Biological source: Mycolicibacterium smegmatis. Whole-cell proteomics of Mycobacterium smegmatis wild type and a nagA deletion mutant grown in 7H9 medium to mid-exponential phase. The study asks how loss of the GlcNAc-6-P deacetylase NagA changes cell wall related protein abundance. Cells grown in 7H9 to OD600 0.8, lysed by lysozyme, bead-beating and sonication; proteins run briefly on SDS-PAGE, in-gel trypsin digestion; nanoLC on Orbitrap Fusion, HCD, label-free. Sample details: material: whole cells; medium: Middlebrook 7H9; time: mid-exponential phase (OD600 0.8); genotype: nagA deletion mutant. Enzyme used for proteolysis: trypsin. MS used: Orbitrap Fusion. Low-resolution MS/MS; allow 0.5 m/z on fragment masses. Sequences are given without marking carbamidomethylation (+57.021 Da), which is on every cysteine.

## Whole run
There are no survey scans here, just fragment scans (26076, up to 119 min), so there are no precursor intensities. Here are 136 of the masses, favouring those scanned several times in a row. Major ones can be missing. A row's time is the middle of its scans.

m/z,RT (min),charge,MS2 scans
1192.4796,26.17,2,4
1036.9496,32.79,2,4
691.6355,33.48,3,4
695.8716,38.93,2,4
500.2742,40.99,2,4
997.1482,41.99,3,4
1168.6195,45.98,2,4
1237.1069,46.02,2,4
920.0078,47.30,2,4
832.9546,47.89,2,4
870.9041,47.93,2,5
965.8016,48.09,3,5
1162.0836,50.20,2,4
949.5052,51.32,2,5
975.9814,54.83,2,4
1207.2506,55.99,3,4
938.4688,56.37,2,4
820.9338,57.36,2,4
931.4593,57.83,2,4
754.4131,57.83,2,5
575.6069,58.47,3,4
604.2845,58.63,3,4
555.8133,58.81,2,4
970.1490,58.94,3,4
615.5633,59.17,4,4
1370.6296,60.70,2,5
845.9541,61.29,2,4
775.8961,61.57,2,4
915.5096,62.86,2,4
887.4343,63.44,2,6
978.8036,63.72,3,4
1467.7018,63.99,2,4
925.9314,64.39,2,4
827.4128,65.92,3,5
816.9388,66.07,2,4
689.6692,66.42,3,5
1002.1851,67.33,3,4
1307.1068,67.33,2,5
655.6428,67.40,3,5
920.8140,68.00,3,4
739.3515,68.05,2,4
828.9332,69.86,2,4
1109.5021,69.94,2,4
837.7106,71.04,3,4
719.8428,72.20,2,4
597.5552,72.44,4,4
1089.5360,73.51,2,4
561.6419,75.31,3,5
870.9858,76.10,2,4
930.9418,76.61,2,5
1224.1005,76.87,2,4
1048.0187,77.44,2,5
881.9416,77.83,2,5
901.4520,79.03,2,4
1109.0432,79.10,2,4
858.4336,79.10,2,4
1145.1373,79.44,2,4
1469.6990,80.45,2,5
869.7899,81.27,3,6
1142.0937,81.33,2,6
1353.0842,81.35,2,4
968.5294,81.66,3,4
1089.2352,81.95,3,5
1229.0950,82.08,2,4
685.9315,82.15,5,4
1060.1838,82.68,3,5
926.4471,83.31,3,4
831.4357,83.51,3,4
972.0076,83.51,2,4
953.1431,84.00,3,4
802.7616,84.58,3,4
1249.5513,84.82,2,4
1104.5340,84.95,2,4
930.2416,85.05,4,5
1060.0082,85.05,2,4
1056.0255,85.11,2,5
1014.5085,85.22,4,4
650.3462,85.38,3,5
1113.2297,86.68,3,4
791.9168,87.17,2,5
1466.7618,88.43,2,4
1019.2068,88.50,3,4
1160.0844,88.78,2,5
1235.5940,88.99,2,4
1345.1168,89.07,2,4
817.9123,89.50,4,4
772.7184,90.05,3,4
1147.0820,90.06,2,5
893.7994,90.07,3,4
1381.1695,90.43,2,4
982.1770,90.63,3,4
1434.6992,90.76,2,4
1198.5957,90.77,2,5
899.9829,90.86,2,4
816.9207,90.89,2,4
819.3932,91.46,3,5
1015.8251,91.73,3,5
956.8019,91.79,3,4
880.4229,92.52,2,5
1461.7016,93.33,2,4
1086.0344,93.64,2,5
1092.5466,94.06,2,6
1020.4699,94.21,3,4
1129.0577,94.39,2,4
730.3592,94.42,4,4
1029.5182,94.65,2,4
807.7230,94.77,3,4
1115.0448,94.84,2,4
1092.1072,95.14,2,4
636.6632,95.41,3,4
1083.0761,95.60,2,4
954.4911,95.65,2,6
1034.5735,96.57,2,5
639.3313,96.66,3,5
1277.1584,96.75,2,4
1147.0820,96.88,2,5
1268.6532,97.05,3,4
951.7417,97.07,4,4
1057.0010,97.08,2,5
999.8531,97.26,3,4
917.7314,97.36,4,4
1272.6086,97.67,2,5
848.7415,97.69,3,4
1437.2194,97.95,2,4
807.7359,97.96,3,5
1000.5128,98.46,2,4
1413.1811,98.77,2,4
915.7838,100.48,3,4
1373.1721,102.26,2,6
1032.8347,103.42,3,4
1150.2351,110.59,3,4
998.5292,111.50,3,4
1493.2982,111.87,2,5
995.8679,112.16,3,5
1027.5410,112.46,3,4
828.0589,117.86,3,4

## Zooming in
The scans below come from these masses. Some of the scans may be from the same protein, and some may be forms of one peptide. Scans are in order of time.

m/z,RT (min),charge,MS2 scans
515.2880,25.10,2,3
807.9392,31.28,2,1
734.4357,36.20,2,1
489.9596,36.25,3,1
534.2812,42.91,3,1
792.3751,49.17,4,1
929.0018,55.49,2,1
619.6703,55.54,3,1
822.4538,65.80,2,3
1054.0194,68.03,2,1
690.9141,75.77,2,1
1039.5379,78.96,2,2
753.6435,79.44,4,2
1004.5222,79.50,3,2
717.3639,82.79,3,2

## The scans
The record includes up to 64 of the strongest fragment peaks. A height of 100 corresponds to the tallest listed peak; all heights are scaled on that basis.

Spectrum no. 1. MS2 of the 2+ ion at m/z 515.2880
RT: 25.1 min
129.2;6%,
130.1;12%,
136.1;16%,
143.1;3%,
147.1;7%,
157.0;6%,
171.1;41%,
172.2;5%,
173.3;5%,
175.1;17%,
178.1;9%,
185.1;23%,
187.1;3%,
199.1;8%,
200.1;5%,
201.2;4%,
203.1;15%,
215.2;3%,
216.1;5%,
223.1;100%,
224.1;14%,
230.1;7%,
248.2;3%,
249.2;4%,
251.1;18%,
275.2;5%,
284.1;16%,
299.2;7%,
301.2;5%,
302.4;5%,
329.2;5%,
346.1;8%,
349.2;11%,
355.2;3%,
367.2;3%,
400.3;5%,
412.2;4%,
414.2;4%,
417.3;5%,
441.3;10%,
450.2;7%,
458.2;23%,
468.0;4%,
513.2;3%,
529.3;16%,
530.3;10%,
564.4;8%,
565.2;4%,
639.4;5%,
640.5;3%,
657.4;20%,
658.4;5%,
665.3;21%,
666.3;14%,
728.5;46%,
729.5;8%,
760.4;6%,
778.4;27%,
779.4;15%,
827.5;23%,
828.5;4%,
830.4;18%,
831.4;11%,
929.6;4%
Fragment annotation:
175.1  y1 or a2
185.1  b2-H2O
203.1  b2
284.1  b3-H2O
329.2  y6²⁺
355.2  b4-H2O
441.3  y4-NH3
458.2  y4
529.3  y5
639.4  y6-H2O
657.4  y6
658.4  y6 M+1
728.5  y7
729.5  y7 M+1
827.5  y8
828.5  y8 M+1
Peptide matches:
- TTVAQAPSVR	very strong

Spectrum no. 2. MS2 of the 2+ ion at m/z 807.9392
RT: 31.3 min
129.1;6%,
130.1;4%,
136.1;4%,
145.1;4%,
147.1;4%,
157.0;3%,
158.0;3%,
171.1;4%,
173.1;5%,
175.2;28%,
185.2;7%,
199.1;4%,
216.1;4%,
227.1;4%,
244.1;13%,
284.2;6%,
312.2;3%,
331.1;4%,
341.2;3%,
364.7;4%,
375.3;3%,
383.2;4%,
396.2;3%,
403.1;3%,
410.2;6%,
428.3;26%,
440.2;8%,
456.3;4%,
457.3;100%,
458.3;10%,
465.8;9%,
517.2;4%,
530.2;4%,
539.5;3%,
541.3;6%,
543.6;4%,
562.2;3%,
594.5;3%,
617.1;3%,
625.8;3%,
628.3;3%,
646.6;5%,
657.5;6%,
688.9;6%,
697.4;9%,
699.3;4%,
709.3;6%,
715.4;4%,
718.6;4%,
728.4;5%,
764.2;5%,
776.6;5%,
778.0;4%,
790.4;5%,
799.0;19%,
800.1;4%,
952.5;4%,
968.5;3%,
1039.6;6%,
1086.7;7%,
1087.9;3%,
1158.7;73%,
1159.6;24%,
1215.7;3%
Fragment annotation:
175.2  y1
185.2  b2
284.2  b3
383.2  b4
440.2  y4-NH3
457.3  y4
458.3  y4 M+1
697.4  b8-H2O
715.4  b8
728.4  y6
799.0  p-H2O²⁺
1158.7  b12
1159.6  b12 M+1
1215.7  y12-NH3
Peptide matches:
- IAVVFGAGGDRDPGKR	very strong

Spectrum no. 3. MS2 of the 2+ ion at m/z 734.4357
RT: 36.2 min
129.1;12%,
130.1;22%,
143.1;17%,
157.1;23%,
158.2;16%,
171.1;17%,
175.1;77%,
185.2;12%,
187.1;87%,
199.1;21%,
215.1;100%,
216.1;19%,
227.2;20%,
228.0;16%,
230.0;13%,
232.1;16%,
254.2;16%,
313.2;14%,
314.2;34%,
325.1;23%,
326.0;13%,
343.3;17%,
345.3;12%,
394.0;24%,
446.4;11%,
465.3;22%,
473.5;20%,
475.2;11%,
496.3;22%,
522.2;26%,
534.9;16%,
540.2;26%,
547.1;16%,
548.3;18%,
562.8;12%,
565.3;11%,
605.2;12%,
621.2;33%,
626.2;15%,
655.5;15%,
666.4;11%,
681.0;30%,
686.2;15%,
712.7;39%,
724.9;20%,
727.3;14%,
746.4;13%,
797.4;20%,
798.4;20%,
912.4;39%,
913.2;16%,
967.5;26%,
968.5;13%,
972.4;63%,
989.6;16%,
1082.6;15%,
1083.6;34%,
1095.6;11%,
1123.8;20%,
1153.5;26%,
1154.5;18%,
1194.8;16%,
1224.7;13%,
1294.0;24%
Fragment annotation:
157.1  y1-H2O
175.1  y1
199.1  a2
227.2  b2
496.3  b4
621.2  y11²⁺
967.5  b9
968.5  b9 M+1
972.4  y9
1095.6  b10
1194.8  b11
1224.7  y11-NH3
Peptide matches:
- ILLRPSGTEQVVR	very strong

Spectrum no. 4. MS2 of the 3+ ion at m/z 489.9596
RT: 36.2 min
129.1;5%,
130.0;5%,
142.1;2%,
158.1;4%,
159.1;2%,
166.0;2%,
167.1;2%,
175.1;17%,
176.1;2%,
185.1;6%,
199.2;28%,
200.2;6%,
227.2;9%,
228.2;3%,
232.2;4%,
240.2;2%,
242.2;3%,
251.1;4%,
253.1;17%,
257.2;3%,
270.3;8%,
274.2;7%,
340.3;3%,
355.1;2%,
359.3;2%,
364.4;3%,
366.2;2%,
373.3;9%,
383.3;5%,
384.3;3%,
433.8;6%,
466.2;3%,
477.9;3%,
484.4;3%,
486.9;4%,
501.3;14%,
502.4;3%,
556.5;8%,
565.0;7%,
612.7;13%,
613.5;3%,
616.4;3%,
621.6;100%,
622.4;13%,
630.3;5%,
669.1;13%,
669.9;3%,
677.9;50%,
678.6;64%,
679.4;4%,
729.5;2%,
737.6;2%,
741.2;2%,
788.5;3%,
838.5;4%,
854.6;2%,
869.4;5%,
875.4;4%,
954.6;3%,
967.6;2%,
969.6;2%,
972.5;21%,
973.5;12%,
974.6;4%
Same neutral mass as scan 3, at another charge and at about the same time. Recurring here: that scan's b2, b9, y1, y9 and y11²⁺.
Fragment annotation:
158.1  y1-NH3
175.1  y1
199.2  a2
227.2  b2
257.2  y2-NH3
274.2  y2
340.3  b3
373.3  y3
486.9  y9²⁺
501.3  y4
502.4  y4 M+1
612.7  y11-H2O²⁺
621.6  y11²⁺
630.3  y5
669.1  y12-H2O²⁺
677.9  y12²⁺
737.6  b7
788.5  y7
838.5  b8
875.4  y8
967.6  b9
972.5  y9
973.5  y9 M+1
Peptide matches:
- ILLRPSGTEQVVR	very strong

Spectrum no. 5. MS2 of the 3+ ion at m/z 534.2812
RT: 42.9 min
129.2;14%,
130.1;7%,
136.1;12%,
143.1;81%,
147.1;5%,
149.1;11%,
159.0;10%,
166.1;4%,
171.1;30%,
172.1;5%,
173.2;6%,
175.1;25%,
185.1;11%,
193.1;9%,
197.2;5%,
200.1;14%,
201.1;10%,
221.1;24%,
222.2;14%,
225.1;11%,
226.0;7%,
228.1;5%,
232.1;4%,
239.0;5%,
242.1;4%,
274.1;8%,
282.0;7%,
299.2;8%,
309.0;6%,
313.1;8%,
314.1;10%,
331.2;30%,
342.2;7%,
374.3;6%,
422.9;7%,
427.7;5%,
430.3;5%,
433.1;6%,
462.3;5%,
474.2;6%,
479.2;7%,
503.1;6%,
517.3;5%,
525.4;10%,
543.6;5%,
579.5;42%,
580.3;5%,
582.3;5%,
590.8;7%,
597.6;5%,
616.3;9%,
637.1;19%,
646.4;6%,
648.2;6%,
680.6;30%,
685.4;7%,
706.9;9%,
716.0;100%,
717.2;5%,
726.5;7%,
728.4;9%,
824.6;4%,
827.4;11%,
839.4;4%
Fragment annotation:
143.1  a2
171.1  b2
175.1  y1
242.1  b3
331.2  y2
422.9  y7²⁺
579.5  y10²⁺
616.3  y5
637.1  y11²⁺
680.6  y12²⁺
706.9  y13-H2O²⁺
716.0  y13²⁺
728.4  y6-NH3
827.4  y7-NH3
Peptide matches:
- AVASDAEIVEIGDRR	very strong

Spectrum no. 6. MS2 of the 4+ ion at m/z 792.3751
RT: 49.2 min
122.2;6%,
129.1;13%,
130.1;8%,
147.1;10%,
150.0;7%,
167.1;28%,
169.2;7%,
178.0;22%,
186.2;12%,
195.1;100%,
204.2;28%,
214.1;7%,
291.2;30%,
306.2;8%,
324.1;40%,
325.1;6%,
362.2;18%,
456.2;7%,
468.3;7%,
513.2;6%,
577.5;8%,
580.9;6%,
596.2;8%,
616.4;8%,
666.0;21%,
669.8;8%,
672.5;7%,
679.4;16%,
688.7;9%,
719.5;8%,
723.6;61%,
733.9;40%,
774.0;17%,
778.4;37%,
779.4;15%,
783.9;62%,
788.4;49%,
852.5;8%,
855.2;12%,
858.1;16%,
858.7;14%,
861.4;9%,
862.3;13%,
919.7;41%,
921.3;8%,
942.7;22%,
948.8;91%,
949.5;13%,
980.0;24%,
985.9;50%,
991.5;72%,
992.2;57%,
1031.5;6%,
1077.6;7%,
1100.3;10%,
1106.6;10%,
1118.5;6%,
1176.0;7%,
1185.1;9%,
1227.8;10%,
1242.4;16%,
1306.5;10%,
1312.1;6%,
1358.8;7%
Fragment annotation:
129.1  y1-H2O
147.1  y1
167.1  a2
186.2  y2-H2O
195.1  b2
204.2  y2
291.2  y3
306.2  b3-H2O
324.1  b3
362.2  y4
468.3  b5
596.2  b6
666.0  y13²⁺
679.4  b7-H2O
723.6  y14²⁺
733.9  y20³⁺
778.4  b8-H2O
779.4  b8-H2O M+1
852.5  b16-H2O²⁺
858.1  y24³⁺
861.4  b16²⁺
919.7  y26³⁺
948.8  y27³⁺
991.5  y28³⁺
1031.5  y19²⁺
1100.3  y20²⁺
Peptide matches:
- GHESGQTVGDHTRPFDDRDELAAALEASGK	very strong

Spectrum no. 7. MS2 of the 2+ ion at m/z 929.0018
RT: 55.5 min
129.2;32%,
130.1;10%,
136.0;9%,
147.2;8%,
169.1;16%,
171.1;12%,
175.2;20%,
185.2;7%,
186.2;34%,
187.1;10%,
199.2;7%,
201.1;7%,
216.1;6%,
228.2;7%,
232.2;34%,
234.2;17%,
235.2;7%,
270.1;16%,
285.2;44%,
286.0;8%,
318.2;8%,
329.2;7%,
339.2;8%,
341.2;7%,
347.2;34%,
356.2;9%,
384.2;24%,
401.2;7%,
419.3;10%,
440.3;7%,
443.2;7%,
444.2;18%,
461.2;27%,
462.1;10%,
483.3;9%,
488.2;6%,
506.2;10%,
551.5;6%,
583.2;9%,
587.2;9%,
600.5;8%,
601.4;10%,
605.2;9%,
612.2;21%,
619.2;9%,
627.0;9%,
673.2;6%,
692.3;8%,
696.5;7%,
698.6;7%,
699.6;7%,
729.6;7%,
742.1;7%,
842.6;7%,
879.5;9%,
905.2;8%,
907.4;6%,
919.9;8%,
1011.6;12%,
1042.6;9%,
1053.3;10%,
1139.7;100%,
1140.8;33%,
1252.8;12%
Fragment annotation:
129.2  y1-H2O
147.2  y1
169.1  b2-H2O
187.1  b2
270.1  b3-H2O
329.2  y3-H2O
347.2  y3
444.2  y4
587.2  b6-H2O
600.5  y5
605.2  b6
627.0  y11²⁺
729.6  y6
742.1  y13²⁺
842.6  y7
879.5  y16²⁺
919.9  p-H2O²⁺
1042.6  y9
1139.7  y10
1140.8  y10 M+1
1252.8  y11
Peptide matches:
- VSTSDDLPISLERPVTK	very strong

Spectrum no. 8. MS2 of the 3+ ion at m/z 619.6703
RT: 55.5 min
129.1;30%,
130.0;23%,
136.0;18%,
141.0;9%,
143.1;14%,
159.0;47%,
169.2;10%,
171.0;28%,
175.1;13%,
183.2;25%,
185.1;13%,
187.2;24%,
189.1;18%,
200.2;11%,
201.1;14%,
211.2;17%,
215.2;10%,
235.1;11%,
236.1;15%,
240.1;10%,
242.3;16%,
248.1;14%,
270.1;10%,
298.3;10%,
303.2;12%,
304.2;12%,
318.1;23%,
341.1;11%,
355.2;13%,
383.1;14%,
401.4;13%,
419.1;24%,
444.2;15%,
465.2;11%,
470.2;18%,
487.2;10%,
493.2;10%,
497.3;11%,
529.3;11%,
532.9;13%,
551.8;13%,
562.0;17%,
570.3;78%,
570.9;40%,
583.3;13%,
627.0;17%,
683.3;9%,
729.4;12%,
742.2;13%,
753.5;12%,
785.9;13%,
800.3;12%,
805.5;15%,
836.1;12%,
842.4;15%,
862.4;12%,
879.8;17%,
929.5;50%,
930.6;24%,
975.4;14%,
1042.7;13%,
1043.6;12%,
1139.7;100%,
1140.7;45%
The same neutral mass as scan 7, at another charge and at about the same time. The peaks in common include scan 7's y4, y6, y7, y9, y10, y11²⁺, y13²⁺ and y16²⁺.
Fragment annotation:
129.1  y1-H2O
159.0  a2
169.2  b2-H2O
187.2  b2
248.1  y2
270.1  b3-H2O
444.2  y4
570.3  y10²⁺
627.0  y11²⁺
729.4  y6
742.2  y13²⁺
785.9  y14²⁺
805.5  b15²⁺
836.1  y15²⁺
842.4  y7
879.8  y16²⁺
929.5  y8
930.6  y8 M+1
1042.7  y9
1139.7  y10
1140.7  y10 M+1
Peptide matches:
- VSTSDDLPISLERPVTK	very strong

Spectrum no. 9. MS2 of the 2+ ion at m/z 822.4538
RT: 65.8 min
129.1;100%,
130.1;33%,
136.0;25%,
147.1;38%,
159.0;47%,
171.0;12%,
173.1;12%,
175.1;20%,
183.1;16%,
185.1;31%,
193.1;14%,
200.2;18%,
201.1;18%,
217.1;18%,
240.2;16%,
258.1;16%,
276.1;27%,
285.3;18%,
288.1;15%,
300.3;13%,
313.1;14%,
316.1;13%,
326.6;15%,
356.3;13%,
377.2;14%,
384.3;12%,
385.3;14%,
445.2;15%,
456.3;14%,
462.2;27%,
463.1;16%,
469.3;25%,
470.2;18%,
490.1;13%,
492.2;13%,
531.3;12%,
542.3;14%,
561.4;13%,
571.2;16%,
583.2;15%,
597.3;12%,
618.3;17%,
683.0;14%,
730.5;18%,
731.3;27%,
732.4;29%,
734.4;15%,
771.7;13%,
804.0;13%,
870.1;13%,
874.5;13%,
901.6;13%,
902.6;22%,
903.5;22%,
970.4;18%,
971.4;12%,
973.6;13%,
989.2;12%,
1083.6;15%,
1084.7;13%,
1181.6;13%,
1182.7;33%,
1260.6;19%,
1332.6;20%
Fragment annotation:
129.1  y1-H2O
147.1  y1
159.0  imm W
183.1  b2-NH3
200.2  b2
258.1  y2-H2O
276.1  y2
285.3  a3
313.1  b3
356.3  a4
384.3  b4
445.2  y3-NH3
462.2  y3
542.3  b6
561.4  y4
874.5  y7
970.4  b10
971.4  b10 M+1
973.6  y8
1083.6  b11
1084.7  b11 M+1
1182.7  b12
1260.6  y11
Peptide matches:
- KALAGTEVAELVWEK	very strong

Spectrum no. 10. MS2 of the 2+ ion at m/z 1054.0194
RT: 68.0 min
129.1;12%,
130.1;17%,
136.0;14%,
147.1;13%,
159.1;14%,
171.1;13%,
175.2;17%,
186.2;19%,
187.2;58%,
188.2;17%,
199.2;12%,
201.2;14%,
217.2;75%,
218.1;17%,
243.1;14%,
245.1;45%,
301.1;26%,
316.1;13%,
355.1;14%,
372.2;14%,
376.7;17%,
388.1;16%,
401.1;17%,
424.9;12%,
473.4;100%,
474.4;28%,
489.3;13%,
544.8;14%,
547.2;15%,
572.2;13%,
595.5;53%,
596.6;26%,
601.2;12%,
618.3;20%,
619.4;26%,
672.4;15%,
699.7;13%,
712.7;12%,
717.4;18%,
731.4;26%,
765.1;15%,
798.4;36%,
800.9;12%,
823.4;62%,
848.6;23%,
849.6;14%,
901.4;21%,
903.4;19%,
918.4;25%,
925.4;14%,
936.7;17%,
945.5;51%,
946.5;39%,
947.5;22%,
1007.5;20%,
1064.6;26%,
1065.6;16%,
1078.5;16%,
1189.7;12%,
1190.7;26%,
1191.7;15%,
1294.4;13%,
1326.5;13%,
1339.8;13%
Fragment annotation:
175.2  y1
186.2  b2
301.1  b3
355.1  b4-NH3
372.2  b4
823.4  y9
936.7  y10
1007.5  y11
1078.5  y12
Peptide matches:
- GQDAQPGDLFAALPGASAHGAR	strong

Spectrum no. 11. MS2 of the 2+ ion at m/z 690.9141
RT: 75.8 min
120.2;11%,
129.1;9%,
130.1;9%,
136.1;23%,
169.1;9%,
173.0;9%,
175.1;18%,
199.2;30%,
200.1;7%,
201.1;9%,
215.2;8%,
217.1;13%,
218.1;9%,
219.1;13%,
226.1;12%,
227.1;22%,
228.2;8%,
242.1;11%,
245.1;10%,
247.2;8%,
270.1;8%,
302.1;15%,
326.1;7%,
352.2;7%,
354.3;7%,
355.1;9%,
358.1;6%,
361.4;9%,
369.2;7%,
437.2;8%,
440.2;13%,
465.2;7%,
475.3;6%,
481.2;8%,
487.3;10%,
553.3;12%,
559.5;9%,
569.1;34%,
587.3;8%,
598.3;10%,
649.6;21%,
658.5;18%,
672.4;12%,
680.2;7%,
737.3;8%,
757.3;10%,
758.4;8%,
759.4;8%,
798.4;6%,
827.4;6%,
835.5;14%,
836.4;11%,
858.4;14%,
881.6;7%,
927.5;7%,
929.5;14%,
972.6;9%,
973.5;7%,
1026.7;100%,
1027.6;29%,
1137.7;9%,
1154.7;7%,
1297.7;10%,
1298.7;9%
Fragment annotation:
175.1  y1
199.2  a2
227.1  b2
355.1  b3
361.4  y3
465.2  y9²⁺
569.1  y11-H2O²⁺
587.3  y5
658.5  y6
757.3  y7
858.4  y8
929.5  y9
1026.7  y10
1027.6  y10 M+1
1137.7  y11-NH3
1154.7  y11
Peptide matches:
- LLQPATVALIADR	very strong

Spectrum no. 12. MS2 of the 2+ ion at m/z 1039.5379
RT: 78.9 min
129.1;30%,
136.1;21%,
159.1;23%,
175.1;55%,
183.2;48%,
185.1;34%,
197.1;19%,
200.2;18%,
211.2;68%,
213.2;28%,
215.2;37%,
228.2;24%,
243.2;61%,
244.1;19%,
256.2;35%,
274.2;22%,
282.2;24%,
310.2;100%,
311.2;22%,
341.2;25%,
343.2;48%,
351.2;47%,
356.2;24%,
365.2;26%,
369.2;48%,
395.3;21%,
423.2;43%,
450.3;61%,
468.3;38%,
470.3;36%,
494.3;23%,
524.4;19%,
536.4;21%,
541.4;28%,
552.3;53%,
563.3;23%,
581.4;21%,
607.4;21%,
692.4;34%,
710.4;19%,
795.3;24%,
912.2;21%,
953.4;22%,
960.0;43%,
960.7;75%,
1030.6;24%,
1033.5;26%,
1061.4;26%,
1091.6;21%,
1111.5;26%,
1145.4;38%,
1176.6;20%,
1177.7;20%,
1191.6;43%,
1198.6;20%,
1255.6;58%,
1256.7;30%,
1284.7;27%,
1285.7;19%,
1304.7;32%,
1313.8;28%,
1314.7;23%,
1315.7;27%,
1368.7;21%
Fragment annotation:
129.1  y1-H2O
159.1  b2
200.2  y2-H2O
228.2  a3
256.2  b3
341.2  a4
351.2  b4-H2O
365.2  y3
369.2  b4
450.3  b5-H2O
468.3  b5
494.3  y4
563.3  b6-H2O
581.4  b6
607.4  y5
692.4  b7-H2O
710.4  b7
795.3  y7
912.2  y18²⁺
953.4  y9
960.7  y19²⁺
1030.6  p-H2O²⁺
1111.5  y11
1198.6  y12
1255.6  y13
1256.7  y13 M+1
1368.7  y14
Peptide matches:
- SAPLVLEIGSGTGTSTLEM(ox)AK	very strong

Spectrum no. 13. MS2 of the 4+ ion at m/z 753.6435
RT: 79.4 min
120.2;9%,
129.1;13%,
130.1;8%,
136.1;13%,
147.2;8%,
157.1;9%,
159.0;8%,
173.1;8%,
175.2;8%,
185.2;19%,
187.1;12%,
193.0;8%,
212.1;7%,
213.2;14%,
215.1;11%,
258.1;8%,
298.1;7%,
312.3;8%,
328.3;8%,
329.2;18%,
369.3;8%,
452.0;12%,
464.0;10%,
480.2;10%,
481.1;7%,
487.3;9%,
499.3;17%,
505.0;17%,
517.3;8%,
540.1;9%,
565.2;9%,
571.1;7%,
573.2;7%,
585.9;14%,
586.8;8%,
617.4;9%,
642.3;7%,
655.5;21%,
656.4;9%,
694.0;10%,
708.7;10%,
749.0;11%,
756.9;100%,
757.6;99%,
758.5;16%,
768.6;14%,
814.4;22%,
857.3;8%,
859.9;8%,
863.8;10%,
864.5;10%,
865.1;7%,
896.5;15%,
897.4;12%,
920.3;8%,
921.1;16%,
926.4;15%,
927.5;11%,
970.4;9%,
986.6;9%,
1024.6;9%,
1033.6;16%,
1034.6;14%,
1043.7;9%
Fragment annotation:
120.2  imm F
157.1  y1-H2O
175.2  y1
187.1  a2
215.1  b2
298.1  b3-H2O
328.3  y7²⁺
329.2  y3
369.3  b4-H2O
499.3  y5
517.3  y10²⁺
585.9  y11²⁺
655.5  y7
656.4  y7 M+1
756.9  y15²⁺
814.4  y16²⁺
863.8  y17²⁺
896.5  y9
920.3  y18²⁺
926.4  b10
927.5  b10 M+1
1033.6  y10
1043.7  y20²⁺
Peptide matches:
- ITTAGPGAQEFVLVDPGGMHHQLGVGLPGR	very strong

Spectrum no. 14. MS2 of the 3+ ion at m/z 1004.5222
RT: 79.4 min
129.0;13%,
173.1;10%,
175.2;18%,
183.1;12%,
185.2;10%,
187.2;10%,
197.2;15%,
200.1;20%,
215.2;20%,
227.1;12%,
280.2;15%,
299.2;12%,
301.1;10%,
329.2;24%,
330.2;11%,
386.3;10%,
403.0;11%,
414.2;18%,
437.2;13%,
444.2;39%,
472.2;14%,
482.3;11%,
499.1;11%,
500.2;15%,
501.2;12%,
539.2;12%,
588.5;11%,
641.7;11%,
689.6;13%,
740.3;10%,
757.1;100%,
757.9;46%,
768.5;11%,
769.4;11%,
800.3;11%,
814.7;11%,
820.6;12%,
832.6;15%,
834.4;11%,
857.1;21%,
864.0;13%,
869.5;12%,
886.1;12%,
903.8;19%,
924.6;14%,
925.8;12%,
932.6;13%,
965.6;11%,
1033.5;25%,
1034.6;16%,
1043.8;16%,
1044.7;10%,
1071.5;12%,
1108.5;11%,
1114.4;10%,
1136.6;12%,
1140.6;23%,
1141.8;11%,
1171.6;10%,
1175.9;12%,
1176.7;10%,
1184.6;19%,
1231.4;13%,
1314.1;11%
Same neutral mass as scan 13, at another charge and at about the same time. Recurring here: that scan's b2, y1, y3, y10, y15²⁺, y16²⁺, y17²⁺ and y20²⁺.
Fragment annotation:
175.2  y1
187.2  a2
197.2  b2-H2O
215.2  b2
329.2  y3
444.2  b5
482.3  y5-NH3
757.1  y15²⁺
768.5  y8
814.7  y16²⁺
864.0  y17²⁺
1033.5  y10
1034.6  y10 M+1
1043.8  y20²⁺
Peptide matches:
- ITTAGPGAQEFVLVDPGGMHHQLGVGLPGR	strong

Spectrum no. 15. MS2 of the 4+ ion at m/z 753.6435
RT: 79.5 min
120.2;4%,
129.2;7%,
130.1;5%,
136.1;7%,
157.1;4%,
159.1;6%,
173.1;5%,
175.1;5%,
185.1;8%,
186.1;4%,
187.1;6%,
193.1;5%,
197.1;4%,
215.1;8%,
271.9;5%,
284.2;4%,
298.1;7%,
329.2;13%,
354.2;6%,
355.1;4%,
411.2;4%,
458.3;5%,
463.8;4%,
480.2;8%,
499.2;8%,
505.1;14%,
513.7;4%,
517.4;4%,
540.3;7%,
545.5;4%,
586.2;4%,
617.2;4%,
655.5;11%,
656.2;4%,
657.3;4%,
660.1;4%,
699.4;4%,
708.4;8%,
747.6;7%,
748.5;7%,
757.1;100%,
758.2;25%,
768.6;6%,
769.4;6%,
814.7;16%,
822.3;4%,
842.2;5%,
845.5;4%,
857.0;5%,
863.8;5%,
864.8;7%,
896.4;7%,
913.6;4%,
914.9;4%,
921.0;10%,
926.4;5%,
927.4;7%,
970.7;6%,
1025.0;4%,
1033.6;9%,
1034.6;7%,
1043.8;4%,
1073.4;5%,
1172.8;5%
Same precursor as scan 13 and at about the same time. Recurring here: that scan's y3, y5, y7, y9, y10, y15²⁺, y16²⁺ and y20²⁺.
Fragment annotation:
120.2  imm F
157.1  y1-H2O
175.1  y1
187.1  a2
197.1  b2-H2O
215.1  b2 or y2-NH3
329.2  y3
499.2  y5
505.1  y15³⁺
655.5  y7
757.1  y15²⁺
768.6  y8
814.7  y16²⁺
896.4  y9
921.0  y18²⁺
926.4  b10
1033.6  y10
1034.6  y10 M+1
1043.8  y20²⁺
1073.4  b11
Peptide matches:
- ITTAGPGAQEFVLVDPGGMHHQLGVGLPGR	very strong

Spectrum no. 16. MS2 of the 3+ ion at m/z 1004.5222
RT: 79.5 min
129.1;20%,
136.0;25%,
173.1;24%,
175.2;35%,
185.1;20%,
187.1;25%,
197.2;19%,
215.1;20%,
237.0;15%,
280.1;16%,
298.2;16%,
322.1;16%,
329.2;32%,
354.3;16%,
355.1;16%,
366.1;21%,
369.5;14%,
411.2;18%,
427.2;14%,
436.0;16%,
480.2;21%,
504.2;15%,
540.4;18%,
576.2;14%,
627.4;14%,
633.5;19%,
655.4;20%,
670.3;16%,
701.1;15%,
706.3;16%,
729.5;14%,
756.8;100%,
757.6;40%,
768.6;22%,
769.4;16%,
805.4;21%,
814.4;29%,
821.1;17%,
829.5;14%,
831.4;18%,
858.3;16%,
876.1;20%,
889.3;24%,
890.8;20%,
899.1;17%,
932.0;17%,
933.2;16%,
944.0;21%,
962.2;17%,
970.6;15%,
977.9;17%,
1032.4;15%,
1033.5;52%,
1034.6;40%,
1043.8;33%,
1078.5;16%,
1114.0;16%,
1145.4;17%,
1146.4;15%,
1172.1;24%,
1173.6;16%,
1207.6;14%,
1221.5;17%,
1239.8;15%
The same precursor as scan 14 and at about the same time. Recurring here: scan 14's b2, y1, y3, y10, y15²⁺, y16²⁺ and y20²⁺.
Fragment annotation:
175.2  y1
187.1  a2
197.2  b2-H2O
215.1  b2
298.2  b3-H2O
329.2  y3
655.4  y7
756.8  y15²⁺
814.4  y16²⁺
876.1  y26³⁺
1033.5  y10
1034.6  y10 M+1
1043.8  y20²⁺
1172.1  y22²⁺
1207.6  y23²⁺ or b24²⁺
Peptide matches:
- ITTAGPGAQEFVLVDPGGMHHQLGVGLPGR	strong

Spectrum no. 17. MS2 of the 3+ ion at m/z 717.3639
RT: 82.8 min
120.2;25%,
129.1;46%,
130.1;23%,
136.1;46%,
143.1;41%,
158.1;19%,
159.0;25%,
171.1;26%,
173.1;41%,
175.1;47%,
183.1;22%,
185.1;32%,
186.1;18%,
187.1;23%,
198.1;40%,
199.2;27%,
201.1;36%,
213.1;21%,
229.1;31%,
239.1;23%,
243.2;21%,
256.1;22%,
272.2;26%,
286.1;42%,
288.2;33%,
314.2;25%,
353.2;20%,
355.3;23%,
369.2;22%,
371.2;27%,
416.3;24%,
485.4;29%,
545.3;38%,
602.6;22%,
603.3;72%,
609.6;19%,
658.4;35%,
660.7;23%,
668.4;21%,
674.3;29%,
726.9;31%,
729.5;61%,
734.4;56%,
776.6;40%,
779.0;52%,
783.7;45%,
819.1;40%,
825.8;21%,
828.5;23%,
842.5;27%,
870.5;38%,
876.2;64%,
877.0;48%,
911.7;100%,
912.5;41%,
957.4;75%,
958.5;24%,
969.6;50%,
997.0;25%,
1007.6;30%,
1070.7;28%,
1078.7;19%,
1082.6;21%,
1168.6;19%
Fragment annotation:
158.1  y1-NH3
159.0  imm W
175.1  y1
201.1  a2
229.1  b2
243.2  y5²⁺
272.2  y2
286.1  b3
485.4  y5
668.4  y13-H2O²⁺
726.9  y14²⁺
776.6  y15²⁺
825.8  y16²⁺
870.5  y9
876.2  y17²⁺
1007.6  y10
1078.7  y11
Peptide matches:
- LDGLTVVVDCAHGAAWAAAPR	very strong

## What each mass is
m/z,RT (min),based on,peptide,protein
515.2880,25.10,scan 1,TTVAQAPSVR,glmM
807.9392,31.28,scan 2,IAVVFGAGGDRDPGKR,murE
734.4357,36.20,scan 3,ILLRPSGTEQVVR,glmM
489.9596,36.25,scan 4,ILLRPSGTEQVVR,glmM
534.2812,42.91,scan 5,AVASDAEIVEIGDRR,murE
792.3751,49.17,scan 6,GHESGQTVGDHTRPFDDRDELAAALEASGK,murE
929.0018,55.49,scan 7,VSTSDDLPISLERPVTK,trmB
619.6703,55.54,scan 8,VSTSDDLPISLERPVTK,trmB
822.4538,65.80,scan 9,KALAGTEVAELVWEK,trmB
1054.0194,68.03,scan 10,GQDAQPGDLFAALPGASAHGAR,murE
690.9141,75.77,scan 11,LLQPATVALIADR,trmB
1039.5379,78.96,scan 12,SAPLVLEIGSGTGTSTLEM(ox)AK,trmB
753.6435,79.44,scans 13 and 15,ITTAGPGAQEFVLVDPGGMHHQLGVGLPGR,murE
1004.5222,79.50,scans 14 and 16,ITTAGPGAQEFVLVDPGGMHHQLGVGLPGR,murE
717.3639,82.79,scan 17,LDGLTVVVDCAHGAAWAAAPR,glmM

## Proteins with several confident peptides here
- Scans 1, 3, 4 and 17: 3 peptides of Phosphoglucosamine mutase (glmM, A0QSQ1). These scans cover residues 179-199, 390-399 and 415-427 of its 453 residues.
- Scans 2, 5, 6, 10, 13, 14, 15 and 16: 5 peptides of UDP-N-acetylmuramoyl-L-alanyl-D-glutamate--2,6-diaminopimelate ligase (murE, A0R021). These scans cover residues 49-70, 293-322, 395-410, 449-463 and 485-514 of its 520 residues.
- Scans 7, 8, 9, 11 and 12: 4 peptides of tRNA (guanine-N(7)-)-methyltransferase (trmB, I7G1F8). These scans cover residues 85-105, 178-190, 223-239 and 243-257 of its 259 residues.